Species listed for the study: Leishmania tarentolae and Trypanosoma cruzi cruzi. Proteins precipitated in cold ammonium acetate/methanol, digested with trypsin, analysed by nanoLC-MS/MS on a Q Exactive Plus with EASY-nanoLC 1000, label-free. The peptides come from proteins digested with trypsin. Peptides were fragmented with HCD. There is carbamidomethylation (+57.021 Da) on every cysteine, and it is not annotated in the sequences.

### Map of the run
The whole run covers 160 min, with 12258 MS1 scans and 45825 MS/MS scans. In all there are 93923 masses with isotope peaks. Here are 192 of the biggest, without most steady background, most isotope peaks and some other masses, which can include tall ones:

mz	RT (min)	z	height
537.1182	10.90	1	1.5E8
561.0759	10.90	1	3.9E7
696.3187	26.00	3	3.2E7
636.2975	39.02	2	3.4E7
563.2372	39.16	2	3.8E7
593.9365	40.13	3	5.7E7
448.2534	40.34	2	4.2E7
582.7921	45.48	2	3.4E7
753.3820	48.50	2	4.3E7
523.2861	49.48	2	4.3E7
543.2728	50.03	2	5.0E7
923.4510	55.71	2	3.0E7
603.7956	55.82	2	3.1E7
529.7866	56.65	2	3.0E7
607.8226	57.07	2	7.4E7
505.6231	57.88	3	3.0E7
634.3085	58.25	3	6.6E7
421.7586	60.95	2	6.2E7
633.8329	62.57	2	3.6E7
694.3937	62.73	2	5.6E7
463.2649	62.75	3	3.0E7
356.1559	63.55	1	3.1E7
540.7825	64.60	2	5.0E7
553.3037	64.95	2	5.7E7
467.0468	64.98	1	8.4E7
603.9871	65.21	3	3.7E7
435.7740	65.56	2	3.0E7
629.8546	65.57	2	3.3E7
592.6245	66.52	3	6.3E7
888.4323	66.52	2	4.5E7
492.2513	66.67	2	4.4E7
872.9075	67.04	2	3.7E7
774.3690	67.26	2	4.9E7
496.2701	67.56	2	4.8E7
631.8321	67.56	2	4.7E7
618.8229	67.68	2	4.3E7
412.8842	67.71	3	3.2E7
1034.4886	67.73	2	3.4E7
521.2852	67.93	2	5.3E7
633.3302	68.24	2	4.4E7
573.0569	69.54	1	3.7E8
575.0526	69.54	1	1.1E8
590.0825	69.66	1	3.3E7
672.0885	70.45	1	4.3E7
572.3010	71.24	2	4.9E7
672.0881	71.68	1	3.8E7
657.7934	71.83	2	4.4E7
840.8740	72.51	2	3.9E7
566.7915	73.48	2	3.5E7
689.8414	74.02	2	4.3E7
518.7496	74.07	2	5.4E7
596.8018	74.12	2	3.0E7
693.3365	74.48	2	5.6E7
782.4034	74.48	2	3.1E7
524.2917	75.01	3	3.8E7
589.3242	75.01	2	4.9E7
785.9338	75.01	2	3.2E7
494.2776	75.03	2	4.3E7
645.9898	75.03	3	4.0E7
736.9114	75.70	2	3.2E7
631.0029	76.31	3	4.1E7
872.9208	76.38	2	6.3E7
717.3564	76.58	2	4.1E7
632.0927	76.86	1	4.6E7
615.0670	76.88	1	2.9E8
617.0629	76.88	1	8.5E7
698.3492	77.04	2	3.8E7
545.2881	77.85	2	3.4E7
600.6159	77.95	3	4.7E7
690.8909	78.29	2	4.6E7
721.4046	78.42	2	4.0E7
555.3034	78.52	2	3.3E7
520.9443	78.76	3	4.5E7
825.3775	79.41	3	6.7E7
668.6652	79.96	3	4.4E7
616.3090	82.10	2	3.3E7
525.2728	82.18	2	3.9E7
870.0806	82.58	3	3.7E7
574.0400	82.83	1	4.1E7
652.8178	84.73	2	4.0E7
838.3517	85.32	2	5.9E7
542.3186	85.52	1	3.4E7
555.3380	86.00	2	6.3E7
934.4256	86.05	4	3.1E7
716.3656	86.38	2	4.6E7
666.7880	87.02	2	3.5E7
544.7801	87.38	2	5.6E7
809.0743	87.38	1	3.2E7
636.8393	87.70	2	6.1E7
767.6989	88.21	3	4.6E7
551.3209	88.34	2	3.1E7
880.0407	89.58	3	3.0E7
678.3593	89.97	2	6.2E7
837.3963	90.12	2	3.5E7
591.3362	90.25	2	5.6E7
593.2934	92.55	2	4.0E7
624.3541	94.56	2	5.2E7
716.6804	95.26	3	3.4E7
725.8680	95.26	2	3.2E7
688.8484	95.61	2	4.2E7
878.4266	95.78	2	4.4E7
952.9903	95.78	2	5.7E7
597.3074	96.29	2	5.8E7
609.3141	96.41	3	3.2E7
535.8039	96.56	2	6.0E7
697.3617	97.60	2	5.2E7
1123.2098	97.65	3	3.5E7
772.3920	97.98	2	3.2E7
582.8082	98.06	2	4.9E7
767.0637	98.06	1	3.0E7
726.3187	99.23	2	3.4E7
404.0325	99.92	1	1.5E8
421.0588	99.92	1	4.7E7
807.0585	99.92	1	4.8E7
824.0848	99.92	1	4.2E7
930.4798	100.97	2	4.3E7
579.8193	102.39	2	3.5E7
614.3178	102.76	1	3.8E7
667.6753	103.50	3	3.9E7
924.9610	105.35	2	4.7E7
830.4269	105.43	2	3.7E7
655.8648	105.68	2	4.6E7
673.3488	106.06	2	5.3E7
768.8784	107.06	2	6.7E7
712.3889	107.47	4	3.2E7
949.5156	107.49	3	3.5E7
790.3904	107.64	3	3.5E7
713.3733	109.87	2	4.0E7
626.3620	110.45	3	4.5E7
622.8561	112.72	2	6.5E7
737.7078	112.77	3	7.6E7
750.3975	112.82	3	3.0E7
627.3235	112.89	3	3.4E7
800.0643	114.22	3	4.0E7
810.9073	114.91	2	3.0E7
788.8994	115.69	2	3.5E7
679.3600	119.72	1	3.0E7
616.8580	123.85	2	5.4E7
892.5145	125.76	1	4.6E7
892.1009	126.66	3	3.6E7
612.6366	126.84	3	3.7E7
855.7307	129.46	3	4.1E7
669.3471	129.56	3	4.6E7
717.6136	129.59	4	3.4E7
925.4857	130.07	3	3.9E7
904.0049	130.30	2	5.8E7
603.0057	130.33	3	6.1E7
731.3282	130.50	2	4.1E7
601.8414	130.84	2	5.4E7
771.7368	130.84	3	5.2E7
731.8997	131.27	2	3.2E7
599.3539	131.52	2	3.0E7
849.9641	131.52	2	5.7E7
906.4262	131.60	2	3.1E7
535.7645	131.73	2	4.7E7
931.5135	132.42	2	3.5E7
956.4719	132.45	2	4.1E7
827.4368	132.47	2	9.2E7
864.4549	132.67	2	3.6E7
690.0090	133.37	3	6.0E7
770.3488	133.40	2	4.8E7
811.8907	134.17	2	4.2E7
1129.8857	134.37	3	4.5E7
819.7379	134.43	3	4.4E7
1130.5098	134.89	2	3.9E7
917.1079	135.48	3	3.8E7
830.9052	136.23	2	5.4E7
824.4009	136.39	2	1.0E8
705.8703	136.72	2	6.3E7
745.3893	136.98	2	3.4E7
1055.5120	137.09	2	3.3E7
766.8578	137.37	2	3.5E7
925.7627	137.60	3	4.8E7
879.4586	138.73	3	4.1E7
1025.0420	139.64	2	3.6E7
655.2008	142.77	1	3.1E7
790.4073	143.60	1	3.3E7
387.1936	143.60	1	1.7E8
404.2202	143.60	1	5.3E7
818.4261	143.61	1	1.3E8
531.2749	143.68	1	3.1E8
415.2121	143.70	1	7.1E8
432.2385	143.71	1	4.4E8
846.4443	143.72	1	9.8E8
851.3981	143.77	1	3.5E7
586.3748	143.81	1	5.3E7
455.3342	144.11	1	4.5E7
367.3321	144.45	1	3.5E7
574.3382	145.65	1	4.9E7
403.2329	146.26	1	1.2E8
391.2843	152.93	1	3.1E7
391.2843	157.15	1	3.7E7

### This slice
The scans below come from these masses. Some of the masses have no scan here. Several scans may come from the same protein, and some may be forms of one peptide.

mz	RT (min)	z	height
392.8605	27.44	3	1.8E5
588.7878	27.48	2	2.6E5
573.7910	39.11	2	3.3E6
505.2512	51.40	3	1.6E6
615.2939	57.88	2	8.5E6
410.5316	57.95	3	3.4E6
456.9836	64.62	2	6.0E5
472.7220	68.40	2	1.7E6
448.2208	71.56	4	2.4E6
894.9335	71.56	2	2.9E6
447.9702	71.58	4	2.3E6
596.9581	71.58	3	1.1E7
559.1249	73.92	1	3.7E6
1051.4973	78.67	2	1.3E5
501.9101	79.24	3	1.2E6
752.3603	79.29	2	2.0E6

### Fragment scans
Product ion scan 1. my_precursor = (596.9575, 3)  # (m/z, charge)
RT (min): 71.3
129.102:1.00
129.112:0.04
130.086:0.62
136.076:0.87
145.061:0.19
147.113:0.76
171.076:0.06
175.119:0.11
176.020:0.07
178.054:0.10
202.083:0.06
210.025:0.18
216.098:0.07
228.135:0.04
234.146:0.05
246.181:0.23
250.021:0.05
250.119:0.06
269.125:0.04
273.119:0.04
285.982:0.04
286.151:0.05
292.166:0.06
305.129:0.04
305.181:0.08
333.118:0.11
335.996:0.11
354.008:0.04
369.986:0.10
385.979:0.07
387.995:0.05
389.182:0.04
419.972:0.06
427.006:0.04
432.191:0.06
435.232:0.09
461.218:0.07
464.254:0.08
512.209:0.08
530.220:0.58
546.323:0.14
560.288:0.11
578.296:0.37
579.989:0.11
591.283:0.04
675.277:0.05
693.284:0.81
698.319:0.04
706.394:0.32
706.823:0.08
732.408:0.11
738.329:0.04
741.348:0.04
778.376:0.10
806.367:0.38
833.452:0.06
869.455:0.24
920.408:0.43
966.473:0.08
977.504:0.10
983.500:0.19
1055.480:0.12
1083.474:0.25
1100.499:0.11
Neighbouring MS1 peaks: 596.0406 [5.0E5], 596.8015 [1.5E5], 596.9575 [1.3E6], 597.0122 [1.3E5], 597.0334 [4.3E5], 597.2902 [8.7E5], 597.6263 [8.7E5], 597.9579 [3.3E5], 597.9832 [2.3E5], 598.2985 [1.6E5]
Assignment: EREDYLNYKNSMVK
Chance of being right: 99%
Next best: none close
Fragment assignments: y1 147.113, y2 246.181, y4 464.254, y5 578.296, y6 706.394, y7 869.455, y7(2+) 435.232, y8 983.500, b2 286.151, b4 530.220, b5 693.284, b6 806.367, b7 920.408, b8 1083.474, b11(2+) 706.823, y1-H2O 129.102, y1-NH3 130.086, y5-H2O 560.288, y8-NH3 966.473, b2-NH3 269.125, b4-H2O 512.209, b5-H2O 675.277, b11-NH3(2+) 698.319, a6 778.376, a8 1055.480, prec-NH3(3+) 591.283, internal NS 202.083, internal LN 228.135, internal YK 292.166, internal NSMV 432.191, internal KNSM 461.218, Imm-R 129.112, Imm-Y 136.076

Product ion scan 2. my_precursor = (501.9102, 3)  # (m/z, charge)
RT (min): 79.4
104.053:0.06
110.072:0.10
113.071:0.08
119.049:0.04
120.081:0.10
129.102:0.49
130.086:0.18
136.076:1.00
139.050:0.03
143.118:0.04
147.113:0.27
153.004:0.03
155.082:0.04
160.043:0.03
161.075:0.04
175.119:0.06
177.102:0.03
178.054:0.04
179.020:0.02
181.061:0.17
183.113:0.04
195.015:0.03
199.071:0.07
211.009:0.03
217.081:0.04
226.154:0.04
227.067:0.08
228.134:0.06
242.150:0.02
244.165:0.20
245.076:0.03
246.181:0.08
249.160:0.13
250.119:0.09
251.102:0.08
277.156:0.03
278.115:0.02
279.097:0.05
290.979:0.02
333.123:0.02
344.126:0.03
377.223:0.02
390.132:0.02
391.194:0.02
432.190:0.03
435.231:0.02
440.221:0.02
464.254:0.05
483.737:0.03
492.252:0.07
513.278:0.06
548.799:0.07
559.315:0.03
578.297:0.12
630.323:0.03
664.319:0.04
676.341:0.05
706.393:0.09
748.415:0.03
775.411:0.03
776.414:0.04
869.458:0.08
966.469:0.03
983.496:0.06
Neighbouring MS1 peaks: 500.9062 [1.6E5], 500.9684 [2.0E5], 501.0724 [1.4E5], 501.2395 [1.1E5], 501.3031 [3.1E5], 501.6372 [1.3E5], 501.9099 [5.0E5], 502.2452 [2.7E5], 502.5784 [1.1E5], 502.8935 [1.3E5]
Relative to scan 1, this peptide measures about 285.14 Da lighter. The peaks in common include scan 1's y1, y2, y4, y5, y6, y7, y7(2+) and y8. Shifted by that mass: scan 1's b4 to 245.076 (b2 here).
Assignment: EDYLNYKNSMVK
Chance of being right: 99%
Next best: none close
Fragment assignments: y1 147.113, y2 246.181, y3 377.223, y4 464.254, y5 578.297, y6 706.393, y7 869.458, y7(2+) 435.231, y8 983.496, y8(2+) 492.252, y9(2+) 548.799, y10(2+) 630.323, b2 245.076, y1-H2O 129.102, y1-NH3 130.086, y8-NH3 966.469, y8-NH3(2+) 483.737, b2-H2O 227.067, b3-H2O 390.132, a2 217.081, internal LN 228.134, internal YL-CO 249.160, internal NY-CO 250.119, internal DY-CO 251.102, internal YL 277.156, internal NY 278.115, internal DY 279.097, internal NSM 333.123, internal YLN 391.194, internal NSMV 432.190, Imm-M 104.053, Imm-Y 136.076

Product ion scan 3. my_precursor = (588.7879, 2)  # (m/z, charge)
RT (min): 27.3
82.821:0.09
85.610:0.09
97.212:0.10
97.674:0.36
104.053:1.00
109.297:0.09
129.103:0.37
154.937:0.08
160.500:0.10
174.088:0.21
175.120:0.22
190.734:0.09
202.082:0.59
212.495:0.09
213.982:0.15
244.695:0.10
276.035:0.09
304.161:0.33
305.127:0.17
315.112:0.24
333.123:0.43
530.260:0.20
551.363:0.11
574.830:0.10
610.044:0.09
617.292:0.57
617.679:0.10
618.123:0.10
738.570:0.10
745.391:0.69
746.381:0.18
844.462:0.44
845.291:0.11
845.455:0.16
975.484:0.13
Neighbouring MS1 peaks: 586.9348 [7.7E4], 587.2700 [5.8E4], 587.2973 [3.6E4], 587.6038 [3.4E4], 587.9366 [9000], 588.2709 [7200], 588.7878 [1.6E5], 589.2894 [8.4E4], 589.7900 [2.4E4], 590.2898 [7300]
Assignment: NSMVKSPEER
Chance of being right: 99%
Next best: none close
Fragment assignments: y1 175.120, y2 304.161, y4 530.260, y5 617.292, y6 745.391, y7 844.462, y8 975.484, b2 202.082, b3 333.123, b3-H2O 315.112, a2 174.088, a3 305.127, Imm-M 104.053

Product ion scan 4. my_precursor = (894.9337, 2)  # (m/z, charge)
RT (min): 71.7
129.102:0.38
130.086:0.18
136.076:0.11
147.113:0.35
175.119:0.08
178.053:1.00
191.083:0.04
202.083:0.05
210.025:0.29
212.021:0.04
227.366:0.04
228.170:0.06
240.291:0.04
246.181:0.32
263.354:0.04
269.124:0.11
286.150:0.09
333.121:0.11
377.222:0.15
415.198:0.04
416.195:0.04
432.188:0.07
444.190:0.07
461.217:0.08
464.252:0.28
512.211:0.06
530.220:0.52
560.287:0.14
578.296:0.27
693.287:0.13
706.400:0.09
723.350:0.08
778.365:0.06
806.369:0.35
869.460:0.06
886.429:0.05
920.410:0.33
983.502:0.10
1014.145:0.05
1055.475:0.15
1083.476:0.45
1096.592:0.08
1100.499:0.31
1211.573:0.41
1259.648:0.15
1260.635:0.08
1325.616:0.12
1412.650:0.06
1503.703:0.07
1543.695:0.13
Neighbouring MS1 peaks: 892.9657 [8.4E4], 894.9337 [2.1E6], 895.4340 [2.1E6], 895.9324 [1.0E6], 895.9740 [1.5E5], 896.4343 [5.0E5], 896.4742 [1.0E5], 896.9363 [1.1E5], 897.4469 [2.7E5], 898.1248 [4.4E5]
Same neutral mass as scan 1, in a different charge state and at about the same time. The peaks in common include scan 1's b8, y1, y2, y4, y5, y6, y7 and y8.
Assignment: EREDYLNYKNSMVK
Chance of being right: 99%
Next best: none close
Fragment assignments: y1 147.113, y2 246.181, y3 377.222, y4 464.252, y5 578.296, y6 706.400, y7 869.460, y8 983.502, y9 1096.592, y10 1259.648, y12 1503.703, b2 286.150, b3 415.198, b4 530.220, b5 693.287, b6 806.369, b7 920.410, b8 1083.476, b9 1211.573, b10 1325.616, b11 1412.650, b12 1543.695, y1-H2O 129.102, y1-NH3 130.086, y2-H2O 228.170, y5-H2O 560.287, b2-NH3 269.124, b4-H2O 512.211, a8 1055.475, prec-NH3(2+) 886.429, internal NS 202.083, internal NSM 333.121, internal KNSM 461.217, Imm-Y 136.076

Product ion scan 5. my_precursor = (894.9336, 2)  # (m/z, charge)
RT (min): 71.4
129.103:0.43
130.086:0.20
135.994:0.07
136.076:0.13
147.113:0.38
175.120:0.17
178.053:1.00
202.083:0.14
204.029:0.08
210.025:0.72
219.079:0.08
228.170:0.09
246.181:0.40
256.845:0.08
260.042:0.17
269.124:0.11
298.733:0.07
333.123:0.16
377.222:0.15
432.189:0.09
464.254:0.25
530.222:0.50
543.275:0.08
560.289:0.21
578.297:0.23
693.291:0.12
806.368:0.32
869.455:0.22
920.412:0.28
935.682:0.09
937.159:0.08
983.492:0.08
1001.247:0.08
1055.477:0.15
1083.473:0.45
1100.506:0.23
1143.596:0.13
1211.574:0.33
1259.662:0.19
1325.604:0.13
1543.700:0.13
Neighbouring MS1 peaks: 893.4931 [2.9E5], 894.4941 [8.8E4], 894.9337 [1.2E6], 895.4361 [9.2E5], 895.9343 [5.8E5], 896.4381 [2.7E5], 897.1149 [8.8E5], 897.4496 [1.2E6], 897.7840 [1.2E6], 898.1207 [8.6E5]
The same precursor as scan 4 and at about the same time. The peaks in common include that scan's b12, y1, y2, y3, y4, y5, y7 and y8.
Assignment: EREDYLNYKNSMVK
Chance of being right: 99%
Next best: none close
Fragment assignments: y1 147.113, y2 246.181, y3 377.222, y4 464.254, y5 578.297, y7 869.455, y8 983.492, b4 530.222, b5 693.291, b6 806.368, b7 920.412, b8 1083.473, b9 1211.574, b10 1325.604, b12 1543.700, y1-H2O 129.103, y1-NH3 130.086, y2-H2O 228.170, y5-H2O 560.289, b2-NH3 269.124, a8 1055.477, internal NS 202.083, internal SM 219.079, internal NSM 333.123, internal NSMV 432.189, Imm-Y 136.076

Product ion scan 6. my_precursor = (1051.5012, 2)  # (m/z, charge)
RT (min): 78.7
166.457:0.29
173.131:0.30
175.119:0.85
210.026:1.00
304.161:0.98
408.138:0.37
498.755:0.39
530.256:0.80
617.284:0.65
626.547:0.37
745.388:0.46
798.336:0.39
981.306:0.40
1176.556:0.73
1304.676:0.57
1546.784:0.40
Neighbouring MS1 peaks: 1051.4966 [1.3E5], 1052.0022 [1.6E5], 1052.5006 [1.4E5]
Compared with scan 2, this peptide measures about 598.28 Da heavier. Shifted by that mass: that scan's y1 to 745.388 (y6 here), y5 to 1176.556 (y10 here), y6 to 1304.676 (y11 here).
Assignment: EDYLNYKNSMVKSPEER
Chance of being right: 99%
Next best: none close
Fragment assignments: y1 175.119, y2 304.161, y4 530.256, y5 617.284, y6 745.388, y10 1176.556, y11 1304.676, b3 408.138, b6 798.336

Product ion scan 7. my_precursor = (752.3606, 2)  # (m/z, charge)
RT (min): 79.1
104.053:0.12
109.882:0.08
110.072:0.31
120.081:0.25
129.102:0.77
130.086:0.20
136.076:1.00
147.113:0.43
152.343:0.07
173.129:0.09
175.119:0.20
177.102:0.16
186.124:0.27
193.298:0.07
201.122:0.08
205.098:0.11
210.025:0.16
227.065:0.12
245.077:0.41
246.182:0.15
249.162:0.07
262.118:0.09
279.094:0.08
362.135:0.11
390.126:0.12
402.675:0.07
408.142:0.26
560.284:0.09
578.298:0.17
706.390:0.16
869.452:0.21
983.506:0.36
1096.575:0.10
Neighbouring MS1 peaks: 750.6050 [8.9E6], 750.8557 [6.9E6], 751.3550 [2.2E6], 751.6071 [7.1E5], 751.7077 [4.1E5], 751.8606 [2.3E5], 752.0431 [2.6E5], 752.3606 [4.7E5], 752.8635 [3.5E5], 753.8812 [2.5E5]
The same neutral mass as scan 2, in a different charge state and at about the same time. The peaks in common include that scan's b2, y1, y2, y5, y6, y7 and y8.
Assignment: EDYLNYKNSMVK
Chance of being right: 99%
Next best: none close
Fragment assignments: y1 147.113, y2 246.182, y5 578.298, y6 706.390, y7 869.452, y8 983.506, y9 1096.575, b2 245.077, b3 408.142, y1-H2O 129.102, y1-NH3 130.086, y5-H2O 560.284, b2-H2O 227.065, b3-H2O 390.126, Imm-M 104.053, Imm-Y 136.076

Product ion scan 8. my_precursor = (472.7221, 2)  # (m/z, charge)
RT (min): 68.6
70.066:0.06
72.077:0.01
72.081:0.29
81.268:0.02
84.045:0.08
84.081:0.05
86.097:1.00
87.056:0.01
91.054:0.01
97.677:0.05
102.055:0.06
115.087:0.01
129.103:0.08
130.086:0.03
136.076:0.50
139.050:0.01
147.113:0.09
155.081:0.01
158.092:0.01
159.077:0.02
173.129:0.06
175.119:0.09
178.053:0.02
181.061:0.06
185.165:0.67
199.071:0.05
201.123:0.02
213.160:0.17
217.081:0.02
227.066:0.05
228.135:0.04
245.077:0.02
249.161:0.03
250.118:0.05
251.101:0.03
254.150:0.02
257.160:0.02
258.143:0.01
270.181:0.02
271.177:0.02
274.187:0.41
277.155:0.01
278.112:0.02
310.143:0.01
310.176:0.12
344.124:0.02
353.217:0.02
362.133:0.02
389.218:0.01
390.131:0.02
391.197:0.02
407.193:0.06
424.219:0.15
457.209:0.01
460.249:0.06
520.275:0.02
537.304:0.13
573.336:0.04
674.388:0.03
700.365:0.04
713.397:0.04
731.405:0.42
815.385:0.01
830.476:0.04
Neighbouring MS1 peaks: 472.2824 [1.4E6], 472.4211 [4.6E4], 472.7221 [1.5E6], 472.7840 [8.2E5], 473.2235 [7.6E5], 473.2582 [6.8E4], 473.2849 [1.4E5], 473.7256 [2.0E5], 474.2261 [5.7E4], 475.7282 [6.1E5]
Compared with scan 7, this peptide measures about 559.28 Da lighter. Shared peaks include that scan's b2 and y1. Moved by the same mass: that scan's y7 to 310.176 (y2 here), y8 to 424.219 (y3 here), y9 to 537.304 (y4 here).
Assignment: EDYLNYK
Chance of being right: 99%
Next best: none close
Fragment assignments: y1 147.113, y2 310.176, y3 424.219, y4 537.304, y5 700.365, y6 815.385, b2 245.077, y1-H2O 129.103, y1-NH3 130.086, y3-NH3 407.193, y4-NH3 520.275, b2-H2O 227.066, b3-H2O 390.131, a1 102.055, a2 217.081, internal LN 228.135, internal YL-CO 249.161, internal NY-CO 250.118, internal YL 277.155, internal NY 278.112, internal YLN 391.197, Imm-E-H2O 84.045, Imm-K-NH3 84.081, Imm-L/I 86.097, Imm-N 87.056, Imm-Y 136.076
Further peaks fit a co-eluting peptide: LVGTIADVR (2+), giving y1 175.119, b2 213.160, b3 270.181, y2 274.187, y4 460.249, y5 573.336, y7 731.405, y8 830.476

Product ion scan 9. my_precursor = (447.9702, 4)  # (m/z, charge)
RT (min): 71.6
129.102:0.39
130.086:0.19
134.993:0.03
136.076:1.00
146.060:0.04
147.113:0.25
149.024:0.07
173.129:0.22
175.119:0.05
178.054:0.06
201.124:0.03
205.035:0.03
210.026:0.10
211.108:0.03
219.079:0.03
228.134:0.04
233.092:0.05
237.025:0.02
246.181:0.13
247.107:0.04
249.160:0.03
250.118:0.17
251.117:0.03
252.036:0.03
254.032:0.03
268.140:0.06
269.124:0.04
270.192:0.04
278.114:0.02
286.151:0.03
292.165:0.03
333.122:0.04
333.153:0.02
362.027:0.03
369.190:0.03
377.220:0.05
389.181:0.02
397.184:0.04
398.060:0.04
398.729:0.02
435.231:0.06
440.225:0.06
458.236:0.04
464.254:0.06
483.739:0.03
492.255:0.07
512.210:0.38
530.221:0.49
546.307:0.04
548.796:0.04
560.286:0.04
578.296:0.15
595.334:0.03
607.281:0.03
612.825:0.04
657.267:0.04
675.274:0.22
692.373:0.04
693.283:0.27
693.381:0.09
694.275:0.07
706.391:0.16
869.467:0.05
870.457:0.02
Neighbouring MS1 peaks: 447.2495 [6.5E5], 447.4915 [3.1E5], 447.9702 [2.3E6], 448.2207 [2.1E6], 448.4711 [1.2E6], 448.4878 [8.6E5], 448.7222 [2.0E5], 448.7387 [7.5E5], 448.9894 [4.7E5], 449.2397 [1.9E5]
Same neutral mass as scan 5, in a different charge state and at about the same time. Recurring here: that scan's b4, b5, y1, y2, y3, y4 and y5.
Assignment: EREDYLNYKNSMVK
Chance of being right: 99%
Next best: none close
Fragment assignments: y1 147.113, y2 246.181, y3 377.220, y4 464.254, y5 578.296, y6 706.391, y7(2+) 435.231, y8(2+) 492.255, y9(2+) 548.796, b2 286.151, b4 530.221, b5 693.283, y1-H2O 129.102, y1-NH3 130.086, y5-H2O 560.286, y8-NH3(2+) 483.739, b2-H2O 268.140, b2-NH3 269.124, b3-H2O 397.184, b4-H2O 512.210, b5-H2O 675.274, internal SM 219.079, internal LN 228.134, internal NY-CO 250.118, internal NY 278.114, internal YK 292.165, internal NSM 333.122, Imm-Y 136.076

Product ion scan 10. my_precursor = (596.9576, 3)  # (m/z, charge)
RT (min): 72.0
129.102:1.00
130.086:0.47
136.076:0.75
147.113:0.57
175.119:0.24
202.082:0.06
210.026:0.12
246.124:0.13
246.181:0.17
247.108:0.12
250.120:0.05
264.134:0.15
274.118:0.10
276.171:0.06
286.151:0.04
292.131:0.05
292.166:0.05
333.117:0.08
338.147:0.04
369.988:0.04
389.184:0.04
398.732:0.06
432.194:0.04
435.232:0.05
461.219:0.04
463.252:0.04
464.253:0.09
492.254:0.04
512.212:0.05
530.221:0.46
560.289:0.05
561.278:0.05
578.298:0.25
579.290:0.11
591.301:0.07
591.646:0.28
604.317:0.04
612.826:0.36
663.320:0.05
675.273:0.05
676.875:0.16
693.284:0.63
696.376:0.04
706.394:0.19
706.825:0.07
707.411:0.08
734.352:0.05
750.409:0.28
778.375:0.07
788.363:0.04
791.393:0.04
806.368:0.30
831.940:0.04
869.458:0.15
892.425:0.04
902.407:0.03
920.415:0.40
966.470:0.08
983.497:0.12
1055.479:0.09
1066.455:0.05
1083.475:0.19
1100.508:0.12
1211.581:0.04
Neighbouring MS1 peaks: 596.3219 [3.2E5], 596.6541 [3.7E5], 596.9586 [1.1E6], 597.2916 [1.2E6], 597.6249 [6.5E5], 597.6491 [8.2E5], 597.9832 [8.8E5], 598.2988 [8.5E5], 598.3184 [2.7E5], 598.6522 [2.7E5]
The same precursor as scan 1. The peaks in common include scan 1's y1, y2, y4, y5, y6, y7, y7(2+) and y8.
Assignment: EREDYLNYKNSMVK
Chance of being right: 99%
Next best: none close
Fragment assignments: y1 147.113, y2 246.181, y4 464.253, y5 578.298, y6 706.394, y7 869.458, y7(2+) 435.232, y8 983.497, y8(2+) 492.254, b2 286.151, b4 530.221, b5 693.284, b6 806.368, b7 920.415, b8 1083.475, b9 1211.581, b11(2+) 706.825, y1-H2O 129.102, y1-NH3 130.086, y5-H2O 560.289, y8-NH3 966.470, b4-H2O 512.212, b5-H2O 675.273, b6-H2O 788.363, b7-H2O 902.407, b8-NH3 1066.455, a6 778.375, a8 1055.479, internal NS 202.082, internal YK 292.166, internal NSMV 432.194, internal KNSM 461.219, Imm-Y 136.076

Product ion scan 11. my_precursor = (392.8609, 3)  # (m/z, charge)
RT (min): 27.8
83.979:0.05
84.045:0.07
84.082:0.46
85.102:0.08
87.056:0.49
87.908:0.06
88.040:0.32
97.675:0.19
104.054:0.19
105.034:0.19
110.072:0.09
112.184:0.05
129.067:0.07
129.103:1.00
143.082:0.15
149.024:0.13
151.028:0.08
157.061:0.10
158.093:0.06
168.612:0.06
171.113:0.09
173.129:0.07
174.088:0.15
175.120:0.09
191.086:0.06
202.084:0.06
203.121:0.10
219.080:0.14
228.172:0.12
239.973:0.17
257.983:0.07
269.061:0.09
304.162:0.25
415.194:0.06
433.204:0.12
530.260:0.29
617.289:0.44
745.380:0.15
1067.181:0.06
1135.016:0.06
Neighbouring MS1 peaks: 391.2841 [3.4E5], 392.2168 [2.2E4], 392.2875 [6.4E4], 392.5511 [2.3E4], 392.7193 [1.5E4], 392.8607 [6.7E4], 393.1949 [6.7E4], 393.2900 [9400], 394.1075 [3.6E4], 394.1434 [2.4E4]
Same neutral mass as scan 3, in a different charge state and at about the same time. Recurring here: that scan's b2, y1, y2, y4, y5 and y6.
Assignment: NSMVKSPEER
Chance of being right: 99%
Next best: none close
Fragment assignments: y1 175.120, y2 304.162, y3 433.204, y4 530.260, y5 617.289, y6 745.380, b2 202.084, y1-NH3 158.093, y3-H2O 415.194, a1 87.056, a2 174.088, Imm-E-H2O 84.045, Imm-K-NH3 84.082, Imm-M 104.054

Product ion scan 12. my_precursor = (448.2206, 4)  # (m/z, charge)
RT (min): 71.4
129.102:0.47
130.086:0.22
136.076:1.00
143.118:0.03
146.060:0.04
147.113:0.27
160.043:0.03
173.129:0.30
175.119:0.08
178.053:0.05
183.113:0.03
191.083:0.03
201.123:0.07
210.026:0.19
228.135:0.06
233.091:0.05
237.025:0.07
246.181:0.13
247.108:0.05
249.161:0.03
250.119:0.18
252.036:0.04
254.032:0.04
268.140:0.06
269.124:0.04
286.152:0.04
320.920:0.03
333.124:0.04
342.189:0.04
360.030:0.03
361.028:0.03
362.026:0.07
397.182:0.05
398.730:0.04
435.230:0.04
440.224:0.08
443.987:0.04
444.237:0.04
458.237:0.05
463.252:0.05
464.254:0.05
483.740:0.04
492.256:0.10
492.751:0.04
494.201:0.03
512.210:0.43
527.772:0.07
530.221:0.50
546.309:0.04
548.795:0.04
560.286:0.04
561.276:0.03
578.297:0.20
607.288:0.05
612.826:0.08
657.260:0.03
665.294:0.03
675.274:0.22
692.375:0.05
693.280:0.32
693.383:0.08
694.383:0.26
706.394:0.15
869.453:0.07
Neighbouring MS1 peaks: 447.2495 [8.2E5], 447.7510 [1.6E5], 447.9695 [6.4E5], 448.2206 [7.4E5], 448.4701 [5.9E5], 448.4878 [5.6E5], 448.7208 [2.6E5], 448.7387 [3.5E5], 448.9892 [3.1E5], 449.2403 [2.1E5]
Assignment: EREDYLNYKNSMVK isolated at M+1
Chance of being right: 99%
Next best: none close
Fragment assignments: y1 147.113, y2 246.181, y4 464.254, y5 578.297, y6 706.394, y7 869.453, y7(2+) 435.230, y8(2+) 492.256, y9(2+) 548.795, b2 286.152, b4 530.221, b5 693.280, y1-H2O 129.102, y1-NH3 130.086, y5-H2O 560.286, y5-NH3 561.276, y8-NH3(2+) 483.740, b2-H2O 268.140, b2-NH3 269.124, b3-H2O 397.182, b4-H2O 512.210, b5-H2O 675.274, a5 665.294, internal LN 228.135, internal NSM 333.124, Imm-Y 136.076

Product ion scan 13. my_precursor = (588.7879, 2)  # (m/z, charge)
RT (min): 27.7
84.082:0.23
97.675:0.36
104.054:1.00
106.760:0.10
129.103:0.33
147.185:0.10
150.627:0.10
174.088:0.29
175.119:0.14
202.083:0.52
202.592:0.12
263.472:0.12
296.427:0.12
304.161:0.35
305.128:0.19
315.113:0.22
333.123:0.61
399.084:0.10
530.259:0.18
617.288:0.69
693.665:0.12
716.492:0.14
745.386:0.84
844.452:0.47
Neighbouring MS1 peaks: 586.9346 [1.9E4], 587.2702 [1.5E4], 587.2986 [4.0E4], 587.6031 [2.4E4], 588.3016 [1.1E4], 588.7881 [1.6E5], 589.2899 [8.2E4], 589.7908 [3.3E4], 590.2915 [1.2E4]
Same precursor as scan 3 and at about the same time. Recurring here: that scan's b2, b3, y1, y2, y4, y5, y6 and y7.
Assignment: NSMVKSPEER
Chance of being right: 99%
Next best: none close
Fragment assignments: y1 175.119, y2 304.161, y4 530.259, y5 617.288, y6 745.386, y7 844.452, b2 202.083, b3 333.123, b3-H2O 315.113, a2 174.088, a3 305.128, Imm-K-NH3 84.082, Imm-M 104.054

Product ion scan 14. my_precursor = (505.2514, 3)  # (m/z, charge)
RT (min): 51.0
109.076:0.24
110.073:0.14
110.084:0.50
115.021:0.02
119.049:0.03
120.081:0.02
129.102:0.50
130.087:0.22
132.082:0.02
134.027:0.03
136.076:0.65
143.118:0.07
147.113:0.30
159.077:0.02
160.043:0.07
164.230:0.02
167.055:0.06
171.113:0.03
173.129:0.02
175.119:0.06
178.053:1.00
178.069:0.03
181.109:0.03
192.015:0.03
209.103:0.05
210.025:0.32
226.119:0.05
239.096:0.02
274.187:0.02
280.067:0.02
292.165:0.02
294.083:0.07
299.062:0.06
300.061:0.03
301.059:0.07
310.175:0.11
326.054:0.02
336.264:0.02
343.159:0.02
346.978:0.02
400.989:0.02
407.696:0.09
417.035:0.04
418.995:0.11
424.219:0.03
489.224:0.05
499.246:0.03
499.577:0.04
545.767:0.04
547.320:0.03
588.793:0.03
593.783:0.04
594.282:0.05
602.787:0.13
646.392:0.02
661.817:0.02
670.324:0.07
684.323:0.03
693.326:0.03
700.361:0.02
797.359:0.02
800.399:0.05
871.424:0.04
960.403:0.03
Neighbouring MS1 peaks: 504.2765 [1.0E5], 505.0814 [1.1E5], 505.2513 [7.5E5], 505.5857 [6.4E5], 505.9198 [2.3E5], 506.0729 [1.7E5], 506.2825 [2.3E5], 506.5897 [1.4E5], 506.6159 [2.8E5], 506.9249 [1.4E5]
Relative to scan 8, the neutral mass is about 569.30 Da heavier. Recurring here: that scan's y1, y2, y3 and y5.
Assignment: QREREDYLNYK
Chance of being right: 99%
Next best: none close
Fragment assignments: y1 147.113, y2 310.175, y3 424.219, y5 700.361, b6(2+) 407.696, b7(2+) 489.224, b8(2+) 545.767, b9(2+) 602.787, b10(2+) 684.323, y1-H2O 129.102, y1-NH3 130.087, y2-H2O 292.165, b6-NH3 797.359, b9-H2O(2+) 593.783, b9-NH3(2+) 594.282, prec-H2O(3+) 499.246, prec-NH3(3+) 499.577, Imm-Y 136.076

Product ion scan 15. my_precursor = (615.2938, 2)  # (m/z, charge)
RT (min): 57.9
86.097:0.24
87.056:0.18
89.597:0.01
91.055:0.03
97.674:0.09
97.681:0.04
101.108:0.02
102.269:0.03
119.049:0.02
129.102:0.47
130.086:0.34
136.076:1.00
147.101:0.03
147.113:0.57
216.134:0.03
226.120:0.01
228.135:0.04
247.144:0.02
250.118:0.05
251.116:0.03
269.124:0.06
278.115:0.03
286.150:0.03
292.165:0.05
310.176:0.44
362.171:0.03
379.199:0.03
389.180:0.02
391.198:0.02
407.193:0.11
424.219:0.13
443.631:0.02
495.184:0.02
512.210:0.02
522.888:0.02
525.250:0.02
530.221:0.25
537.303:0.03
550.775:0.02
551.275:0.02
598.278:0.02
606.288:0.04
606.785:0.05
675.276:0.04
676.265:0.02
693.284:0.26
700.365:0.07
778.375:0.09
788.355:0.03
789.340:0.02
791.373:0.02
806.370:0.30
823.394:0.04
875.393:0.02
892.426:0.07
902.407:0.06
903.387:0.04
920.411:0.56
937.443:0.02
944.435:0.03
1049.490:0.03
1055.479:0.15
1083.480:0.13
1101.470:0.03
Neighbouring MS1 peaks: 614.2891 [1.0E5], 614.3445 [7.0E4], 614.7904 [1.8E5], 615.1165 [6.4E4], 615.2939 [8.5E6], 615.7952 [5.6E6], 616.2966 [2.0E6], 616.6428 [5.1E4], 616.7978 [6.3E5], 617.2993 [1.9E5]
Compared with scan 14, the neutral mass is about 284.16 Da lighter. Recurring here: that scan's y1, y2, y3 and y5.
Assignment: EREDYLNYK
Chance of being right: 99%
Next best: none close
Fragment assignments: y1 147.113, y2 310.176, y3 424.219, y4 537.303, y5 700.365, y7 944.435, y8(2+) 550.775, b2 286.150, b4 530.221, b5 693.284, b6 806.370, b7 920.411, b8 1083.480, y1-H2O 129.102, y1-NH3 130.086, y2-H2O 292.165, y3-NH3 407.193, b2-NH3 269.124, b4-H2O 512.210, b5-H2O 675.276, b6-H2O 788.355, b6-NH3 789.340, b7-H2O 902.407, b7-NH3 903.387, a6 778.375, a8 1055.479, prec-H2O(2+) 606.288, prec-NH3(2+) 606.785, internal LN 228.135, internal NY-CO 250.118, internal NY 278.115, internal YLN 391.198, Imm-L/I 86.097, Imm-N 87.056, Imm-K 101.108, Imm-Y 136.076, y8(2+) M+1 551.275

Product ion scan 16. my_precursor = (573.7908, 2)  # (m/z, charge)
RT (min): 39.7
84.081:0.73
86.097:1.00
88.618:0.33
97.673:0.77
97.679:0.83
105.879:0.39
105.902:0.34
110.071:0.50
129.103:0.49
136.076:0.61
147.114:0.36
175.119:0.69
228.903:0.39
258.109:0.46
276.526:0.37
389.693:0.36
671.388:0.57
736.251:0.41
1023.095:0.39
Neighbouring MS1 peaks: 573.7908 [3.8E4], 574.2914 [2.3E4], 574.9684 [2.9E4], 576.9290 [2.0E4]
Assignment: unidentified

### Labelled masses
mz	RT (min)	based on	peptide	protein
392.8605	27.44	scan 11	NSMVKSPEER	Uncharacterized protein (A0A640KKK0)
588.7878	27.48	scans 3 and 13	NSMVKSPEER	Uncharacterized protein (A0A640KKK0)
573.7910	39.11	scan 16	not assigned	-
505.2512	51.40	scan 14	QREREDYLNYK	Uncharacterized protein (A0A640KKK0)
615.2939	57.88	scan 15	EREDYLNYK	Uncharacterized protein (A0A640KKK0)
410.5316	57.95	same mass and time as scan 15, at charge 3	EREDYLNYK	Uncharacterized protein (A0A640KKK0)
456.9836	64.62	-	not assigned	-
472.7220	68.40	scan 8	EDYLNYK	Uncharacterized protein (A0A640KKK0)
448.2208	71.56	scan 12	EREDYLNYKNSMVK isolated at M+1	Uncharacterized protein (A0A640KKK0)
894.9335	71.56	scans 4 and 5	EREDYLNYKNSMVK	Uncharacterized protein (A0A640KKK0)
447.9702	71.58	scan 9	EREDYLNYKNSMVK	Uncharacterized protein (A0A640KKK0)
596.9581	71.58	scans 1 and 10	EREDYLNYKNSMVK	Uncharacterized protein (A0A640KKK0)
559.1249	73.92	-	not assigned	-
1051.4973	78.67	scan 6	EDYLNYKNSMVKSPEER	Uncharacterized protein (A0A640KKK0)
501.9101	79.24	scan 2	EDYLNYKNSMVK	Uncharacterized protein (A0A640KKK0)
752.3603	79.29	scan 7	EDYLNYKNSMVK	Uncharacterized protein (A0A640KKK0)

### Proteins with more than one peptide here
- Scans 1, 2, 3, 4, 5, 6, 7, 8, 9, 10, 11, 12, 13, 14 and 15: 7 peptides of Uncharacterized protein (LtaPh_2809900, A0A640KKK0). These scans cover residues 159-179 of its 189 residues.